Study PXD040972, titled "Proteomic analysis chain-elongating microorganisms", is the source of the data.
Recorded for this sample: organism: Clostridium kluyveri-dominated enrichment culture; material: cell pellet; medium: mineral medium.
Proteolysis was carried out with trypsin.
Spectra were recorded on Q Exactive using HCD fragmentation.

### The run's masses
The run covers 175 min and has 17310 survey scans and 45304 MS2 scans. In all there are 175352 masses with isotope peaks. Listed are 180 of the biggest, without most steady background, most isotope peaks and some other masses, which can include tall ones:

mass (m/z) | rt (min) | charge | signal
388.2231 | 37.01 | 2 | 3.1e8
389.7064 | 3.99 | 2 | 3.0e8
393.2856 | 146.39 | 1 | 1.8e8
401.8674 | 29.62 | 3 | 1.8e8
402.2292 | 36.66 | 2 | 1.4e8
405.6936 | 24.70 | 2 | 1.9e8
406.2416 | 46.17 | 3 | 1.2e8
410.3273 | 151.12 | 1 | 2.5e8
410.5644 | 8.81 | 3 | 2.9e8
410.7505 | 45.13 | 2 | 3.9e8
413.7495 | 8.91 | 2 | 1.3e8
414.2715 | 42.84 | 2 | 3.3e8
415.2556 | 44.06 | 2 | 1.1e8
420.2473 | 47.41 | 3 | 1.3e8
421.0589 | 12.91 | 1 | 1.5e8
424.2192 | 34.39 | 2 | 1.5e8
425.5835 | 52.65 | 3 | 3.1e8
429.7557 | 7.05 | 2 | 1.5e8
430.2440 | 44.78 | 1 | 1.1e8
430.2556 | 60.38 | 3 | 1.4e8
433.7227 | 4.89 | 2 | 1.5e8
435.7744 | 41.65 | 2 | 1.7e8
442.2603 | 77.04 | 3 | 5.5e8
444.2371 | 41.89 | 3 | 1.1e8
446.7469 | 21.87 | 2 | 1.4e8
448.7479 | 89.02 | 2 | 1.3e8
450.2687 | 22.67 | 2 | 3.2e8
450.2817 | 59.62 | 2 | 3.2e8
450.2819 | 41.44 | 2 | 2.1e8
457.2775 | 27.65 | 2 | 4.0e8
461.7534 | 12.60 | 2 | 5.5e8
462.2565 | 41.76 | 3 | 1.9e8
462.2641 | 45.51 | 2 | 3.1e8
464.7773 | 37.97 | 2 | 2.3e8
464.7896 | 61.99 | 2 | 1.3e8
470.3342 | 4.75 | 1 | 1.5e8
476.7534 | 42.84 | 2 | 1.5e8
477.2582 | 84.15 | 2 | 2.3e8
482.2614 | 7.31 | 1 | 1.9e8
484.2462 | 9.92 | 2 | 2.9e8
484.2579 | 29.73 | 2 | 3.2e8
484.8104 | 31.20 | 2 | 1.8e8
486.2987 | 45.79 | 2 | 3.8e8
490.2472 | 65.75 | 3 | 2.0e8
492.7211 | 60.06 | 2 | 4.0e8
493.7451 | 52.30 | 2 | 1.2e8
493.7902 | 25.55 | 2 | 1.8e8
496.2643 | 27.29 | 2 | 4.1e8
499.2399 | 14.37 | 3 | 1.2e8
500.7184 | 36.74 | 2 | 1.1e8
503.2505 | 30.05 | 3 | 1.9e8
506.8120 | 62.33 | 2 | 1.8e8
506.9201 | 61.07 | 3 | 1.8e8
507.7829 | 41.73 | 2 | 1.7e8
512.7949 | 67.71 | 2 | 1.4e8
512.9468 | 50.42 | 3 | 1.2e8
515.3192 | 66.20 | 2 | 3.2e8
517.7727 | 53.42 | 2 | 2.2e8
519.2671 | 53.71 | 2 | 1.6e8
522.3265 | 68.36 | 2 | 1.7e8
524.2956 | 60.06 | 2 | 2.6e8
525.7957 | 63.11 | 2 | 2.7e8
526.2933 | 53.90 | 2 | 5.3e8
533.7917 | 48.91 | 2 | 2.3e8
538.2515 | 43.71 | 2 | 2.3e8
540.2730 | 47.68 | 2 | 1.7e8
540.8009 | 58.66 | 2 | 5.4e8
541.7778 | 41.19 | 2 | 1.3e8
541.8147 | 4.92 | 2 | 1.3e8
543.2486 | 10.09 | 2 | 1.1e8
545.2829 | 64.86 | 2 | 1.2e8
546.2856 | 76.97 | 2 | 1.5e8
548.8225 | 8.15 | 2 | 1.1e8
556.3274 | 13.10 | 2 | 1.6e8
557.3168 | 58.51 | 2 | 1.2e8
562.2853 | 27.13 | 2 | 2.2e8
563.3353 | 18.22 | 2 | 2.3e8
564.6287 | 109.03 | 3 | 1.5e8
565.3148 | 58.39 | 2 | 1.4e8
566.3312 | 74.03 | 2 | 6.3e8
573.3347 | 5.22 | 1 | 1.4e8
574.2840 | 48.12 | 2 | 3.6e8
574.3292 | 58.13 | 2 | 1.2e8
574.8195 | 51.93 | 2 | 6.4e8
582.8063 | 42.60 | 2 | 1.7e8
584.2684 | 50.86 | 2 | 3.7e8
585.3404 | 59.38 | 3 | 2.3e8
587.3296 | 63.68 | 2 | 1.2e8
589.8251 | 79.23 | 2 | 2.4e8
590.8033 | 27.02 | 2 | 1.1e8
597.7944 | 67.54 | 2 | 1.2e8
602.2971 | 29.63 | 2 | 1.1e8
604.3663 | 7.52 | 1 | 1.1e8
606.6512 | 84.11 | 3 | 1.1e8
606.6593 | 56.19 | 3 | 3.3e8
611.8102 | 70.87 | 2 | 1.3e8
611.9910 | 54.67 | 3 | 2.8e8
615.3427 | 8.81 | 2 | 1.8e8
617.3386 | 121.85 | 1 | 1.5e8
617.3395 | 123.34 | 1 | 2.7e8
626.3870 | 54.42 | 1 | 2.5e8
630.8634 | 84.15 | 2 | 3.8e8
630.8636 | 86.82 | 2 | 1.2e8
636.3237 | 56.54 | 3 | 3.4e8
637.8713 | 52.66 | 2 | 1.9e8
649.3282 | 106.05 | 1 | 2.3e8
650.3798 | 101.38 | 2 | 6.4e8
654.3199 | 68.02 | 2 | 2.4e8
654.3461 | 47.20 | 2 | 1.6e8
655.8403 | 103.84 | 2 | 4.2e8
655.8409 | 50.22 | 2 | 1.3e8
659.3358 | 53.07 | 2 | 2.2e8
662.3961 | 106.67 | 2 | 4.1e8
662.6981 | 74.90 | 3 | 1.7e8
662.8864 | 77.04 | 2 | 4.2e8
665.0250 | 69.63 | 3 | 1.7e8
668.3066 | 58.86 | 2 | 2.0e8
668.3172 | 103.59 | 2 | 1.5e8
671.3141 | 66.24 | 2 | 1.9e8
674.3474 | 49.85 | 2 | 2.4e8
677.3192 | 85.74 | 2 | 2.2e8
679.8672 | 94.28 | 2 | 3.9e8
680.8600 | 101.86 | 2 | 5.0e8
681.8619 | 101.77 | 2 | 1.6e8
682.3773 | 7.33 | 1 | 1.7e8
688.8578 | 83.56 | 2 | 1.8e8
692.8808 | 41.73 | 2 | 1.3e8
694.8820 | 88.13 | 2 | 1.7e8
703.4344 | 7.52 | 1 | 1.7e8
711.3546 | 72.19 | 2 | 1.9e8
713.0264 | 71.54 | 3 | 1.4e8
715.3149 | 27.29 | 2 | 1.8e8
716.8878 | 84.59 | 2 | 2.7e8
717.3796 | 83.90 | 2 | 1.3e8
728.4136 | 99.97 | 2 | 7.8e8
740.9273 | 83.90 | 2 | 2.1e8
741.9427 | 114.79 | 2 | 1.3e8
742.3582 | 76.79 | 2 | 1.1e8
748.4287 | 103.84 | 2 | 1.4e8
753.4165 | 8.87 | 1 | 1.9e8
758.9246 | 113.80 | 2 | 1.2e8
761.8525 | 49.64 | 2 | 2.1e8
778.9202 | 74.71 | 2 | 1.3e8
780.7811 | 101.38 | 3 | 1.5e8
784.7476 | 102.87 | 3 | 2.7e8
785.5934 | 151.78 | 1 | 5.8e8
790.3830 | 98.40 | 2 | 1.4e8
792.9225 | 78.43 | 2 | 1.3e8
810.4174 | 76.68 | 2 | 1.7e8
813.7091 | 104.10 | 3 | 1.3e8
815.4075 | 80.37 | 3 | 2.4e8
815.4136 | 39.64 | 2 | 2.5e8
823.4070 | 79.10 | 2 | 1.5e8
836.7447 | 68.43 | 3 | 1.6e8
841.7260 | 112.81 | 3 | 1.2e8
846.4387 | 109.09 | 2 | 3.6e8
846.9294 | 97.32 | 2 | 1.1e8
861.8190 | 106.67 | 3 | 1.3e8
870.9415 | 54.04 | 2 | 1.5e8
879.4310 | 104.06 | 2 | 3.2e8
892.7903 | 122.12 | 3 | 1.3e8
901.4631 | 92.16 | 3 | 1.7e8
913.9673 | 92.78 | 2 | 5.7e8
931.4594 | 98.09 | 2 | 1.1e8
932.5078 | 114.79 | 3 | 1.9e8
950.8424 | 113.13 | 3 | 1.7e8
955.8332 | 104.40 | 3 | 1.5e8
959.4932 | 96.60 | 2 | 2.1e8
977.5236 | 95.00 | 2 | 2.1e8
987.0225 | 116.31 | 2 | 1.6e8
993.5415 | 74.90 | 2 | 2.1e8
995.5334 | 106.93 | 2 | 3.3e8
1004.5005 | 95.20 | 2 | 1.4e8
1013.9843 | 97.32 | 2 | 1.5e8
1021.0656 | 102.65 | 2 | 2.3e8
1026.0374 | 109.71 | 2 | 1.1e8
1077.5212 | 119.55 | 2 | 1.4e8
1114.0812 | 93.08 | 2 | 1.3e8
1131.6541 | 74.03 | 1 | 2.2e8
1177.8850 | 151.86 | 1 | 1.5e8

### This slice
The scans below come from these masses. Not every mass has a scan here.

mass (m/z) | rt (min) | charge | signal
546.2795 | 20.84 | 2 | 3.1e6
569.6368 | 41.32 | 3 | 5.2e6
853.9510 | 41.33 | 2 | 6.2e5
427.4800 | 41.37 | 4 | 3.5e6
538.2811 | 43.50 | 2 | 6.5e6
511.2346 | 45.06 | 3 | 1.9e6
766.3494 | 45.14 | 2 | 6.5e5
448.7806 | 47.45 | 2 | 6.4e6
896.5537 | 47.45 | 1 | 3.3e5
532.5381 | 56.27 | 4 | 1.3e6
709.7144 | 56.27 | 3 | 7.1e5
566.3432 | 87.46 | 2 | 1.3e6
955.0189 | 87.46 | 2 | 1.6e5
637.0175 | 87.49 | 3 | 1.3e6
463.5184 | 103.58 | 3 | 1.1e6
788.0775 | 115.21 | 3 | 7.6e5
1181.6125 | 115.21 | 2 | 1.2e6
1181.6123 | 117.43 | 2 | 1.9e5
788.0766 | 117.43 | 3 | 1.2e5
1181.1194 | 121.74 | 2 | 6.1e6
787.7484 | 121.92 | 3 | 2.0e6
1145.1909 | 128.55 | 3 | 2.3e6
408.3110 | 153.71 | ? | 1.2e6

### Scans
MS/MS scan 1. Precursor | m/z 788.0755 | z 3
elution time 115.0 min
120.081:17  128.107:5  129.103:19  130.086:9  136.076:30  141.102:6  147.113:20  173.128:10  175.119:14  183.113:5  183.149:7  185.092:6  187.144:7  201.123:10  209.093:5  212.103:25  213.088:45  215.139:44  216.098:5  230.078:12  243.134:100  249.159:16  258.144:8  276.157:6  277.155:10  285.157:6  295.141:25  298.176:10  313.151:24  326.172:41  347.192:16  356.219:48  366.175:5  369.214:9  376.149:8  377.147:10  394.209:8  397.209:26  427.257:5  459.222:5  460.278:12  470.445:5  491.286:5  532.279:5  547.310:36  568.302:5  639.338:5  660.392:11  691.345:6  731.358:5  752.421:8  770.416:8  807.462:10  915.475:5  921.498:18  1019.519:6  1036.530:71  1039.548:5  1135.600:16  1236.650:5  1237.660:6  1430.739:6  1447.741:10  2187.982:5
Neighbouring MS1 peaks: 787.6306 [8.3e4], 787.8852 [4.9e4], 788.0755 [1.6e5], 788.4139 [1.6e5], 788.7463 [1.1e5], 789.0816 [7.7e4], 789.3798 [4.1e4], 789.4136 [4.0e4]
Proposed peptides:
#1 IELYPDIAPNTVN[+0.9840]NFISLAEK | 95%
Assignments: 120.081 Imm-F; 129.103 y1-H2O; 130.086 y1-NH3; 136.076 Imm-Y; 147.113 y1; 173.128 TV-CO internal; 183.113 TV-H2O internal; 185.092 PD-CO internal; 201.123 TV internal; 212.103 PN internal; 213.088 PD internal; 215.139 a2; 216.098 NT internal; 230.078 N[+0.9840]N internal; 243.134 b2; 249.159 LY-CO internal; 258.144 y2-H2O; 276.157 y2; 277.155 LY internal; 295.141 PNT-H2O internal; 313.151 PNT internal; 326.172 PDI internal; 347.192 y3; 356.219 b3; 376.149 YPD internal; 377.147 N[+0.9840]NF internal; 397.209 PDIA internal; 460.278 y4; 547.310 y5; 568.302 y10²⁺; 660.392 y6; 731.358 b6; 807.462 y7; 915.475 b8; 921.498 y8; 1019.519 y9-NH3; 1036.530 y9; 1135.600 y10; 1236.650 y11; 1237.660 y11 13C; 1447.741 y13

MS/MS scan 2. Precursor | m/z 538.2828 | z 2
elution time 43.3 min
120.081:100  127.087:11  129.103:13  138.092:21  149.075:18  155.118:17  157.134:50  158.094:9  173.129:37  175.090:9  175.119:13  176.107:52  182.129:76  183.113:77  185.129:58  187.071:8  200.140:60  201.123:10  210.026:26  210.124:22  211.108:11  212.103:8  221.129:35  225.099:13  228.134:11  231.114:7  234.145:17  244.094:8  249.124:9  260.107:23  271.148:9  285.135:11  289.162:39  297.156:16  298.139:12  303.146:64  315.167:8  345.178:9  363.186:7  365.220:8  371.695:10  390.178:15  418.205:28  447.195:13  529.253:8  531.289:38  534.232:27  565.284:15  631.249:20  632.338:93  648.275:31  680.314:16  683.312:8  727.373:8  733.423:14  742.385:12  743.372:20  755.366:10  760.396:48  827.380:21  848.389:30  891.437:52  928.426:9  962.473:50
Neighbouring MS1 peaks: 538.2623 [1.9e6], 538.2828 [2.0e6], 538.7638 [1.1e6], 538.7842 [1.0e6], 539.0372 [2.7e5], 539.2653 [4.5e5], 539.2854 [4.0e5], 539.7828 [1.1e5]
Proposed peptides:
#1 IAMQTLEGGR | 99%
Assignments: 157.134 a2; 158.094 y1-NH3; 175.119 y1; 185.129 b2; 244.094 EGG internal; 289.162 y3; 371.695 y7-H2O²⁺; 418.205 y4; 531.289 y5; 632.338 y6; 742.385 y7-H2O; 743.372 y7-NH3; 760.396 y7; 891.437 y8; 962.473 y9

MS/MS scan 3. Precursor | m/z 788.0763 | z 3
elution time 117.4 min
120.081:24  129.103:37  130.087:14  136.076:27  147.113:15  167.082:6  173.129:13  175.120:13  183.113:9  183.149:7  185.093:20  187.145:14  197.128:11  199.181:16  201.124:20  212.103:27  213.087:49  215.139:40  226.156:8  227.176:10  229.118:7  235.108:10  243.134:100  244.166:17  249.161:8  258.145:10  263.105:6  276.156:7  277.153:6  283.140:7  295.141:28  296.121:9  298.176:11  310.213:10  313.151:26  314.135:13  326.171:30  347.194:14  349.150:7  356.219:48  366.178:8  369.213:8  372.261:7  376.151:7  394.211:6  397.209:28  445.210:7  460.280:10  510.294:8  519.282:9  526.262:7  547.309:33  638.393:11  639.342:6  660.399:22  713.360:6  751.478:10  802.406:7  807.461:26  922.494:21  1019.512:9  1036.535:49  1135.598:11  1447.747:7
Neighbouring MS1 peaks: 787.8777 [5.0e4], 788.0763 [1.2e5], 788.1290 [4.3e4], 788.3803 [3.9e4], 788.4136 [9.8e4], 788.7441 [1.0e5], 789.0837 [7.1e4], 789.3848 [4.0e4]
Same precursor as scan 1, but 2 min later. A modification may sit on another residue here, which would move the fragments between the two sites. The peaks in common include that scan's y3, y4, y5, y6, y7, y9, y10 and y13.
Proposed peptides:
#1 IELYPDIAPNTVNN[+0.9840]FISLAEK | 95%
Assignments: 120.081 Imm-F; 129.103 y1-H2O; 130.087 y1-NH3; 136.076 Imm-Y; 147.113 y1; 173.129 TV-CO internal; 183.113 TV-H2O internal; 185.093 PD-CO internal; 201.124 TV internal; 212.103 PN internal; 213.087 PD internal; 215.139 a2; 229.118 DI internal; 235.108 N[+0.9840]F-CO internal; 243.134 b2; 258.145 y2-H2O; 263.105 N[+0.9840]F internal; 276.156 y2; 283.140 APN internal; 295.141 PNT-H2O internal; 313.151 PNT internal; 326.171 PDI internal; 347.194 y3; 356.219 b3; 376.151 YPD internal; 397.209 PDIA internal; 460.280 y4; 519.282 b4; 526.262 PNTVN internal; 547.309 y5; 660.399 y6; 713.360 b6-H2O; 807.461 y7; 922.494 y8; 1019.512 y9-NH3; 1036.535 y9; 1135.598 y10; 1447.747 y13

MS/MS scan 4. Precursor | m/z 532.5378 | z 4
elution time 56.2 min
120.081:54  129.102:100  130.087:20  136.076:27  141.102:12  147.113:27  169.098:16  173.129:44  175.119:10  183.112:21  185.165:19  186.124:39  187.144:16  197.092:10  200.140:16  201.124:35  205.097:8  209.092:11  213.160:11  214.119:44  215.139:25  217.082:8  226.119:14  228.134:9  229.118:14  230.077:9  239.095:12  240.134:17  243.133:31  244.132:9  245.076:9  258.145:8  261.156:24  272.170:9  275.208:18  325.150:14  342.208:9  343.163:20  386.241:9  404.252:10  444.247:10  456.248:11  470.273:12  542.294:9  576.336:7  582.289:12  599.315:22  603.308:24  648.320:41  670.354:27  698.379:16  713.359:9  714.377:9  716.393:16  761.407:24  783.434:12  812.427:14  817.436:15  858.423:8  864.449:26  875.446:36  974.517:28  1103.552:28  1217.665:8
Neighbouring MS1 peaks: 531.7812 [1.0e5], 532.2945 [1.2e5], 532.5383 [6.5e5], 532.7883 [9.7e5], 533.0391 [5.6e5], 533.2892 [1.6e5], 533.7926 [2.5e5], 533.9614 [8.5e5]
Proposed peptides:
#1 VNKQEVNVIEVNIDEEKK | 99%
Assignments: 129.102 y1-H2O; 130.087 y1-NH3; 147.113 y1; 186.124 a2; 197.092 b2-NH3; 214.119 b2; 258.145 y4-H2O²⁺; 275.208 y2; 325.150 EVN-H2O internal; 343.163 EVN internal; 386.241 y3-H2O; 404.252 y3; 456.248 b8²⁺; 470.273 b4; 582.289 b5-NH3; 599.315 b5; 648.320 y5; 698.379 b6; 761.407 y6; 812.427 b7; 858.423 y7-NH3; 875.446 y7; 974.517 y8; 1103.552 y9

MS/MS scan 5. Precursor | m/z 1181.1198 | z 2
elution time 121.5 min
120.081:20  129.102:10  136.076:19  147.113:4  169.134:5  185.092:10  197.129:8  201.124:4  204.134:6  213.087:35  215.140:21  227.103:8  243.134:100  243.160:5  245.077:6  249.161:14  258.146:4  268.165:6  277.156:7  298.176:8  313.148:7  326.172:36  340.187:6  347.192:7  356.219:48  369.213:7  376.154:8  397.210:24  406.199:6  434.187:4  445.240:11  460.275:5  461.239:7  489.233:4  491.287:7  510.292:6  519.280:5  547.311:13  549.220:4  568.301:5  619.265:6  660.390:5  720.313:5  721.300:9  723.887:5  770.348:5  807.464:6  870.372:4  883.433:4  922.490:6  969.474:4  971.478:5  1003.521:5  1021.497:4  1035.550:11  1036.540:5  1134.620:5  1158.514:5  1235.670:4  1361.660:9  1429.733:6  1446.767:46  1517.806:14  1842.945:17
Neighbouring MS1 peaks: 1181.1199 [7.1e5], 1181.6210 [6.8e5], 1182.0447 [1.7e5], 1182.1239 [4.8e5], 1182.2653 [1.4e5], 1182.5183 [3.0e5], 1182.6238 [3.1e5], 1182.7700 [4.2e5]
Against scan 1, this peptide measures about 0.98 Da lighter. The peaks in common include that scan's b2, b3, y1, y3, y4, y5, y6 and y7. Moved by the same mass: that scan's y9 to 1035.550, y10 to 1134.620, y11 to 1235.670, y13 to 1446.767.
Proposed peptides:
#1 IELYPDIAPNTVNNFISLAEK | 99%
Assignments: 120.081 Imm-F; 129.102 y1-H2O; 136.076 Imm-Y; 147.113 y1; 185.092 PD-CO internal; 201.124 TV internal; 213.087 PD internal; 215.140 a2; 243.134 b2; 249.161 LY-CO internal; 258.146 y2-H2O; 277.156 LY internal; 326.172 PDI internal; 347.192 y3; 356.219 b3; 376.154 YPD internal; 397.210 PDIA internal; 406.199 ELY internal; 460.275 y4; 489.233 LYPD internal; 491.287 a4; 519.280 b4; 547.311 y5; 660.390 y6; 723.887 y13²⁺; 807.464 y7; 1003.521 y18²⁺; 1035.550 y9; 1134.620 y10; 1235.670 y11; 1429.733 y13-NH3; 1446.767 y13; 1517.806 y14; 1842.945 y17

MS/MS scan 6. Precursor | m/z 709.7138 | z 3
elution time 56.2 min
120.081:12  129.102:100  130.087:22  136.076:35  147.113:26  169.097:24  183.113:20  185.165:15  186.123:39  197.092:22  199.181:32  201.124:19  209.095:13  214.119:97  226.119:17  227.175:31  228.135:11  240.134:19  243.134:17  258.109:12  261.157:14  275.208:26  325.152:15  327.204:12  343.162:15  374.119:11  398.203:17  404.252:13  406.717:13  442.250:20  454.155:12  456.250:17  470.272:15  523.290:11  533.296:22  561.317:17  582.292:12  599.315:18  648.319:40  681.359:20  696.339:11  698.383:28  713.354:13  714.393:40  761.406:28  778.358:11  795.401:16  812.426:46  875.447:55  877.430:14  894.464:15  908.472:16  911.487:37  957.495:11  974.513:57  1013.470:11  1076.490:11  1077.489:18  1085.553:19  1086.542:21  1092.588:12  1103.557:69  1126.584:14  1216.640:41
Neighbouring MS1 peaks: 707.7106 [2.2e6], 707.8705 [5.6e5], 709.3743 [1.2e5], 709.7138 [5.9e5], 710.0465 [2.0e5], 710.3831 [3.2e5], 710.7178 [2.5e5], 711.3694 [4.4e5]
Same neutral mass as scan 4, in a different charge state and at about the same time. Shared peaks include scan 4's y1, y2, y3, y5, y6, y7, y8 and y9.
Proposed peptides:
#1 VNKQEVNVIEVNIDEEKK | 99%
Assignments: 129.102 y1-H2O; 130.087 y1-NH3; 147.113 y1; 186.123 a2; 197.092 b2-NH3; 214.119 b2; 228.135 NI internal; 243.134 IE internal; 258.109 QE internal; 275.208 y2; 325.152 EVN-H2O internal; 327.204 NVI internal; 343.162 EVN internal; 374.119 DEE internal; 398.203 b7-NH3²⁺; 404.252 y3; 406.717 b7²⁺; 456.250 b8²⁺; 470.272 b4; 533.296 y4; 582.292 b5-NH3; 599.315 b5; 648.319 y5; 681.359 b6-NH3; 698.383 b6; 761.406 y6; 795.401 b7-NH3; 812.426 b7; 875.447 y7; 894.464 b8-NH3; 911.487 b8; 974.513 y8; 1085.553 y9-H2O; 1103.557 y9; 1216.640 y10

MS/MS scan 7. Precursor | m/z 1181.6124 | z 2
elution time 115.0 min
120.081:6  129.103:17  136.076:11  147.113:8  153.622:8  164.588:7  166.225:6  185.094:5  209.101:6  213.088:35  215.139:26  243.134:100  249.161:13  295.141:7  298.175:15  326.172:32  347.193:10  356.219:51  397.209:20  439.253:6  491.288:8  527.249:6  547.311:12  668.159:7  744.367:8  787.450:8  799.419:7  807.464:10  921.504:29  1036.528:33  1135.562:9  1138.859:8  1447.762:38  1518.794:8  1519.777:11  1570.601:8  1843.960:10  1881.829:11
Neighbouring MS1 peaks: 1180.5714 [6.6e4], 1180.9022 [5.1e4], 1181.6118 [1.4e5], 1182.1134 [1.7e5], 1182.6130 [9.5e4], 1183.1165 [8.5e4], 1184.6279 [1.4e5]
The same neutral mass as scan 3, in a different charge state, but 2 min earlier. A modification may sit on another residue here, which would move the fragments between the two sites. Recurring here: that scan's b2, b3, y1, y3, y5, y7, y9 and y13.
Proposed peptides:
#1 IELYPDIAPNTVN[+0.9840]NFISLAEK | 95%
Assignments: 120.081 Imm-F; 129.103 y1-H2O; 136.076 Imm-Y; 147.113 y1; 185.094 PD-CO internal; 213.088 PD internal; 215.139 a2; 243.134 b2; 326.172 PDI internal; 347.193 y3; 356.219 b3; 397.209 PDIA internal; 527.249 PNTVN[+0.9840] internal; 547.311 y5; 807.464 y7; 921.504 y8; 1036.528 y9; 1447.762 y13; 1518.794 y14; 1843.960 y17

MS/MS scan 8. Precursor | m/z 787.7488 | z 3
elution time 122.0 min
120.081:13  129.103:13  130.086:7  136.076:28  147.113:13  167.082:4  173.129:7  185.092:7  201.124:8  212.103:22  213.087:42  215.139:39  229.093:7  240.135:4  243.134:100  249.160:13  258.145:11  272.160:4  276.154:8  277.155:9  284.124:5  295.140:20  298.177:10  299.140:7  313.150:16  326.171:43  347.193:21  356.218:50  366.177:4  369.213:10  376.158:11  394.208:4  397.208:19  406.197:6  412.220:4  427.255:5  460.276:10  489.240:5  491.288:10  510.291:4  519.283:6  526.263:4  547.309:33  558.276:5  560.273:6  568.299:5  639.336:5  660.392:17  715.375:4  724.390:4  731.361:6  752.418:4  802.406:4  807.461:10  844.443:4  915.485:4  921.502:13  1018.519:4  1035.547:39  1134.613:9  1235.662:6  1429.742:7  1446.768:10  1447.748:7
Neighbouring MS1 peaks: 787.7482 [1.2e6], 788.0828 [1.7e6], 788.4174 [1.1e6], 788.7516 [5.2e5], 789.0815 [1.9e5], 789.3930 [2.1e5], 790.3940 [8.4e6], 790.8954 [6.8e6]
The same neutral mass as scan 5, in a different charge state and at about the same time. The peaks in common include scan 5's y4, y5, y6, y7, y9, y10, y11 and y13.
Proposed peptides:
#1 IELYPDIAPNTVNNFISLAEK | 99%
Assignments: 120.081 Imm-F; 129.103 y1-H2O; 130.086 y1-NH3; 136.076 Imm-Y; 147.113 y1; 173.129 TV-CO internal; 185.092 PD-CO internal; 201.124 TV internal; 212.103 PN internal; 213.087 PD internal; 215.139 a2; 229.093 NN internal; 243.134 b2; 249.160 LY-CO internal; 258.145 y2-H2O; 272.160 SLA internal; 276.154 y2; 277.155 LY internal; 295.140 PNT-H2O internal; 313.150 PNT internal; 326.171 PDI internal; 347.193 y3; 356.218 b3; 376.158 NNF internal; 397.208 PDIA internal; 406.197 ELY internal; 412.220 PNTV internal; 460.276 y4; 491.288 a4; 519.283 b4; 526.263 PNTVN internal; 547.309 y5; 660.392 y6; 715.375 y13-NH3²⁺; 731.361 b6; 807.461 y7; 844.443 b7; 915.485 b8; 921.502 y8; 1018.519 y9-NH3; 1035.547 y9; 1134.613 y10; 1235.662 y11; 1429.742 y13-NH3; 1446.768 y13

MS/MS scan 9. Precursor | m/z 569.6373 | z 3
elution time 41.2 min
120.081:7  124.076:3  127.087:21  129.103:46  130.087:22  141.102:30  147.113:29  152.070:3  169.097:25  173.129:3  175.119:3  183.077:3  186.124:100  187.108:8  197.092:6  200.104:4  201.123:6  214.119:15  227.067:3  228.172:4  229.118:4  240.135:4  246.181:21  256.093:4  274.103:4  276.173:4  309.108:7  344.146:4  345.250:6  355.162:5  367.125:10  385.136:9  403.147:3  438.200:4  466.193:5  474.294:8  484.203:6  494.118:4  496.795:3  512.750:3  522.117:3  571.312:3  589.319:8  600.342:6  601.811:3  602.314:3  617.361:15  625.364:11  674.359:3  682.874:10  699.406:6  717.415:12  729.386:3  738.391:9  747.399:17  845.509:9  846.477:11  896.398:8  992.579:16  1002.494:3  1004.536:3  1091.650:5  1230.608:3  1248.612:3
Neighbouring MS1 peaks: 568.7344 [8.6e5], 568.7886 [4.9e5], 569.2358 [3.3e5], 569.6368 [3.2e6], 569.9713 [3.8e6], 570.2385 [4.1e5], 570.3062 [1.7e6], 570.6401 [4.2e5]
Proposed peptides:
#1 NVEN[+0.9840]GTVFKKDEVVK | 90%
Assignments: 120.081 Imm-F; 129.103 y1-H2O; 130.087 y1-NH3; 147.113 y1; 173.129 y3²⁺; 186.124 a2; 197.092 b2-NH3; 201.123 TV internal; 214.119 b2; 228.172 y2-H2O; 229.118 VE internal; 246.181 y2; 256.093 N[+0.9840]GT-H2O internal; 274.103 N[+0.9840]GT internal; 276.173 FK internal; 344.146 VEN[+0.9840] internal; 345.250 y3; 403.147 EN[+0.9840]GT internal; 474.294 y4; 496.795 y8²⁺; 571.312 y5-H2O; 589.319 y5; 625.364 y11²⁺; 674.359 y12-NH3²⁺; 682.874 y12²⁺; 699.406 y6-H2O; 717.415 y6; 738.391 y13-H2O²⁺; 747.399 y13²⁺; 845.509 y7; 992.579 y8; 1091.650 y9

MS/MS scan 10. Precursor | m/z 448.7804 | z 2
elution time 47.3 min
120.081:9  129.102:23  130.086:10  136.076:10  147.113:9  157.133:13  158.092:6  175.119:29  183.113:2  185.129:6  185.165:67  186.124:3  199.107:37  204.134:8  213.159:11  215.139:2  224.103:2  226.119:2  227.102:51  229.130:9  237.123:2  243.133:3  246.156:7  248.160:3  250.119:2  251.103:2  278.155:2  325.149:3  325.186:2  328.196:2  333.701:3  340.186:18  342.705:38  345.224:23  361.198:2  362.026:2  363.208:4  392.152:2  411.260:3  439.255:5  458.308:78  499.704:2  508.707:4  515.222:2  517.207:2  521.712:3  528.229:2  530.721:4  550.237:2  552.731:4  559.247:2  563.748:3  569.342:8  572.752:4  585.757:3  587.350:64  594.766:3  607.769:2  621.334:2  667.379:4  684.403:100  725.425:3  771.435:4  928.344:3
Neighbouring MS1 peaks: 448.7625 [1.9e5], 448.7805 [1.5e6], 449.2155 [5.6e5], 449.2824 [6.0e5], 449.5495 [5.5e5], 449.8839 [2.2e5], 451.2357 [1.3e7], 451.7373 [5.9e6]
Proposed peptides:
#1 VIPEIVAR | 99%
Assignments: 158.092 y1-NH3; 175.119 y1; 185.165 a2; 199.107 PE-CO internal; 213.159 b2; 215.139 EI-CO internal; 227.102 PE internal; 229.130 y2-NH3; 243.133 EI internal; 246.156 y2; 328.196 y3-NH3; 333.701 y6-H2O²⁺; 340.186 IPE internal; 342.705 y6²⁺; 345.224 y3; 411.260 a4; 439.255 b4; 458.308 y4; 569.342 y5-H2O; 587.350 y5; 667.379 y6-NH3; 684.403 y6

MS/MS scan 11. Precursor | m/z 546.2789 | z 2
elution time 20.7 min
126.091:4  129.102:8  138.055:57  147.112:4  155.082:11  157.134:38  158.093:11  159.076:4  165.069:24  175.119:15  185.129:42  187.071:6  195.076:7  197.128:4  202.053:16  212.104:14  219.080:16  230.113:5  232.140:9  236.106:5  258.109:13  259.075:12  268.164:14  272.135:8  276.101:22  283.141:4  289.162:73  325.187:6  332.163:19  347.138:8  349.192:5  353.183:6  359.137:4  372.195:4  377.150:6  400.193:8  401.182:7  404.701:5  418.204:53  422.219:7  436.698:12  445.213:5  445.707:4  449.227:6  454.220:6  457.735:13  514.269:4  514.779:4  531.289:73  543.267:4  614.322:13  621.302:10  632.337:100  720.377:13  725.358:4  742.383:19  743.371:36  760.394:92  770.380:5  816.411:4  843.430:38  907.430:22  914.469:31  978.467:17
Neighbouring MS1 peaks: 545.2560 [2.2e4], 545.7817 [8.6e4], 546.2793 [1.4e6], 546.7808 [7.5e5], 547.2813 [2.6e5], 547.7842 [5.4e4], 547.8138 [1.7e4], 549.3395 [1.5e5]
Compared with scan 2, this peptide measures about 15.99 Da heavier. The peaks in common include scan 2's b2, y1, y3, y4, y5, y6 and y7. Moved by the same mass: scan 2's y8 to 907.430, y9 to 978.467.
Proposed peptides:
#1 IAM[+15.9949]QTLEGGR | 99%
Assignments: 157.134 a2; 158.093 y1-NH3; 159.076 EG-CO internal; 175.119 y1; 185.129 b2; 187.071 EG internal; 212.104 QT-H2O internal; 219.080 AM[+15.9949] internal; 230.113 QT internal; 232.140 y2; 268.164 b3-CH4SO; 272.135 y3-NH3; 276.101 M[+15.9949]Q internal; 289.162 y3; 332.163 b3; 347.138 AM[+15.9949]Q internal; 359.137 M[+15.9949]QT-H2O internal; 377.150 M[+15.9949]QT internal; 400.193 y4-H2O; 401.182 y4-NH3; 418.204 y4; 422.219 y8-CH4SO²⁺; 445.213 y8-H2O²⁺; 445.707 y8-NH3²⁺; 454.220 y8²⁺; 531.289 y5; 614.322 y6-H2O; 632.337 y6; 742.383 y7-H2O; 743.371 y7-NH3; 760.394 y7; 843.430 y8-CH4SO; 907.430 y8; 914.469 y9-CH4SO; 978.467 y9

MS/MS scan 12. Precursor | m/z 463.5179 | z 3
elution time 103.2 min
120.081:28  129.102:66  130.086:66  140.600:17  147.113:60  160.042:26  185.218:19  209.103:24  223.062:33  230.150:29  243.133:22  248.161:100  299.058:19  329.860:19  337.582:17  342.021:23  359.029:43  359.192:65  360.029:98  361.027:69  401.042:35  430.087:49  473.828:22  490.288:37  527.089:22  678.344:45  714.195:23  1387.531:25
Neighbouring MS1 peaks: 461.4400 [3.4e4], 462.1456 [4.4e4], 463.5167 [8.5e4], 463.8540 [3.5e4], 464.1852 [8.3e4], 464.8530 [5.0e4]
Proposed peptides: unidentified

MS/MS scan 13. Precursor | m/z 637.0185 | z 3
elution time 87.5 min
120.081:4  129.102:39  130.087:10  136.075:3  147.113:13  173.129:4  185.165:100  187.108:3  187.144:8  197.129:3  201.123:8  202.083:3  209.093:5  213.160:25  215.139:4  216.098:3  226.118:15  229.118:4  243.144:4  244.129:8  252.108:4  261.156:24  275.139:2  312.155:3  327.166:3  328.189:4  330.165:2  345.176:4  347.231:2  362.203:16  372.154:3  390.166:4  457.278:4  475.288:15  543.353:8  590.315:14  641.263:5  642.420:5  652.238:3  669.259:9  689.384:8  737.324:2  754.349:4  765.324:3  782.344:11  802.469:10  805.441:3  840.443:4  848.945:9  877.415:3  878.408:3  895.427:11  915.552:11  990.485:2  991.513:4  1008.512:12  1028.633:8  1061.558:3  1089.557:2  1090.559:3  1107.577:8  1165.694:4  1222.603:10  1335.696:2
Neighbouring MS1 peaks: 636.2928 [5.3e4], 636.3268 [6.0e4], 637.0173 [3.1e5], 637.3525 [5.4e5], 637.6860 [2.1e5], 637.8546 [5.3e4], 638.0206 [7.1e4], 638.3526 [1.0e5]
Proposed peptides:
#1 LVSGGTDNHLLLVDLTNK | 99%
Assignments: 129.102 y1-H2O; 130.087 y1-NH3; 147.113 y1; 185.165 a2; 187.108 VS internal; 187.144 LT-CO internal; 197.129 LT-H2O internal; 201.123 DL-CO internal; 202.083 SGG internal; 213.160 b2; 215.139 LT internal; 216.098 TN internal; 229.118 DL internal; 243.144 y2-H2O; 244.129 y2-NH3; 252.108 NH internal; 261.156 y2; 312.155 DLT-H2O internal; 328.189 LVD internal; 330.165 DLT internal; 345.176 y3-NH3; 362.203 y3; 457.278 y4-H2O; 475.288 y4; 590.315 y5; 689.384 y6; 802.469 y7; 848.945 y16²⁺; 915.552 y8; 1028.633 y9; 1090.559 b11-NH3; 1107.577 b11; 1165.694 y10

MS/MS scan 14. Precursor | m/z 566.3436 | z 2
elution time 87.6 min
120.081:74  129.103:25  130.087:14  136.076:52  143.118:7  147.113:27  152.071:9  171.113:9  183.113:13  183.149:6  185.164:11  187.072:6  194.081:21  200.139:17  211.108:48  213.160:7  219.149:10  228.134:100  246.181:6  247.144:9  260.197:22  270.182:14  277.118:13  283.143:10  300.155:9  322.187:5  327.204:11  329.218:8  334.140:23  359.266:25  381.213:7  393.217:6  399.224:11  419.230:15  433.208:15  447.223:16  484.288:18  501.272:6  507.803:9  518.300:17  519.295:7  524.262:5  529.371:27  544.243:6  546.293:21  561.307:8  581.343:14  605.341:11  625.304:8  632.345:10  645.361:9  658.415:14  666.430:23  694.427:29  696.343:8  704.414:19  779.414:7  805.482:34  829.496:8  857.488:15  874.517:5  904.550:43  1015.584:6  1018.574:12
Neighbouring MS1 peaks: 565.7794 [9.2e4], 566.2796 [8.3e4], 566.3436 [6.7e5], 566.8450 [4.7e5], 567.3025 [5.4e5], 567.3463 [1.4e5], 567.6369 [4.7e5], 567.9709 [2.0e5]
Proposed peptides:
#1 VQVFEGIVLK | 99%
Assignments: 120.081 Imm-F; 129.103 y1-H2O; 130.087 y1-NH3; 143.118 GI-CO internal; 147.113 y1; 171.113 GI internal; 187.072 EG internal; 200.139 a2; 211.108 b2-NH3; 219.149 VF-CO internal; 228.134 b2; 247.144 VF internal; 260.197 y2; 270.182 GIV internal; 277.118 FE internal; 300.155 EGI internal; 327.204 b3; 334.140 FEG internal; 359.266 y3; 399.224 EGIV internal; 433.208 VFEG internal; 447.223 FEGI internal; 507.803 y9-H2O²⁺; 529.371 y5; 658.415 y6; 805.482 y7; 904.550 y8; 1015.584 y9-NH3
Likely interfering peptide: IVRDPIYFATMM[+15.9949]VK (3+), giving 213.160 b2; 246.181 y2; 393.217 y3; 484.288 b4; 581.343 b5; 625.304 y5; 694.427 b6; 696.343 y6; 857.488 b7

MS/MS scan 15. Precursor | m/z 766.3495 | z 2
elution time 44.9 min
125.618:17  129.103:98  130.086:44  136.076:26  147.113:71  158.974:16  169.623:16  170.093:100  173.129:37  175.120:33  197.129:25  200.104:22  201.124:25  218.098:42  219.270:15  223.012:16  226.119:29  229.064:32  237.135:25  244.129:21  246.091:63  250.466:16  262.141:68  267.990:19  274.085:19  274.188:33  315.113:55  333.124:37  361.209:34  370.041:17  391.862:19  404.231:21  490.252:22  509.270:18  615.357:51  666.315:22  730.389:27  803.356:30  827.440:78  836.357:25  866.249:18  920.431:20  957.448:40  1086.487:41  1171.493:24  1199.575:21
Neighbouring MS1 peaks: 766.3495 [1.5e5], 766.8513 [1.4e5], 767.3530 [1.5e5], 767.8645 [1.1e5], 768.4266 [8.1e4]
Proposed peptides:
#1 NMSIEHQAMEVDK | 99%
Assignments: 129.103 y1-H2O; 130.086 y1-NH3; 147.113 y1; 173.129 SI-CO internal; 200.104 QA internal; 201.124 SI internal; 218.098 a2; 229.064 b2-NH3; 244.129 y2-H2O; 246.091 b2; 262.141 y2; 315.113 b3-H2O; 333.124 b3; 361.209 y3; 490.252 y4; 803.356 y7-NH3; 957.448 y8; 1086.487 y9; 1171.493 b10; 1199.575 y10

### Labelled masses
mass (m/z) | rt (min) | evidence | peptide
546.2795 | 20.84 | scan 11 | IAM[+15.9949]QTLEGGR
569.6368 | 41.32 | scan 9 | NVEN[+0.9840]GTVFKKDEVVK
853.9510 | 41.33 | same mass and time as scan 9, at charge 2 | NVEN[+0.9840]GTVFKKDEVVK
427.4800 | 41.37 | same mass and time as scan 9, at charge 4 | NVEN[+0.9840]GTVFKKDEVVK
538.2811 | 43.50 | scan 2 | IAMQTLEGGR
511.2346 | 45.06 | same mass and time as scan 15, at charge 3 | NMSIEHQAMEVDK
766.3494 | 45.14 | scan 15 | NMSIEHQAMEVDK
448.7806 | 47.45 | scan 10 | VIPEIVAR
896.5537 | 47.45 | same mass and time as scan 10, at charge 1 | VIPEIVAR
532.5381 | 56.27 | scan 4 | VNKQEVNVIEVNIDEEKK
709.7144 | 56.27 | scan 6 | VNKQEVNVIEVNIDEEKK
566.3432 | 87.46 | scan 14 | VQVFEGIVLK
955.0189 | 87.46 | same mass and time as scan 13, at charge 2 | LVSGGTDNHLLLVDLTNK
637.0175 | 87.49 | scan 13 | LVSGGTDNHLLLVDLTNK
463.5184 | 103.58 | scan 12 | unknown
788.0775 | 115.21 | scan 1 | IELYPDIAPNTVN[+0.9840]NFISLAEK
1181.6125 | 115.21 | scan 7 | IELYPDIAPNTVN[+0.9840]NFISLAEK
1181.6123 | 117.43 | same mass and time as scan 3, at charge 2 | IELYPDIAPNTVNN[+0.9840]FISLAEK
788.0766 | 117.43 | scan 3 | IELYPDIAPNTVNN[+0.9840]FISLAEK
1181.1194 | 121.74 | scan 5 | IELYPDIAPNTVNNFISLAEK
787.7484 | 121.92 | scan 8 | IELYPDIAPNTVNNFISLAEK
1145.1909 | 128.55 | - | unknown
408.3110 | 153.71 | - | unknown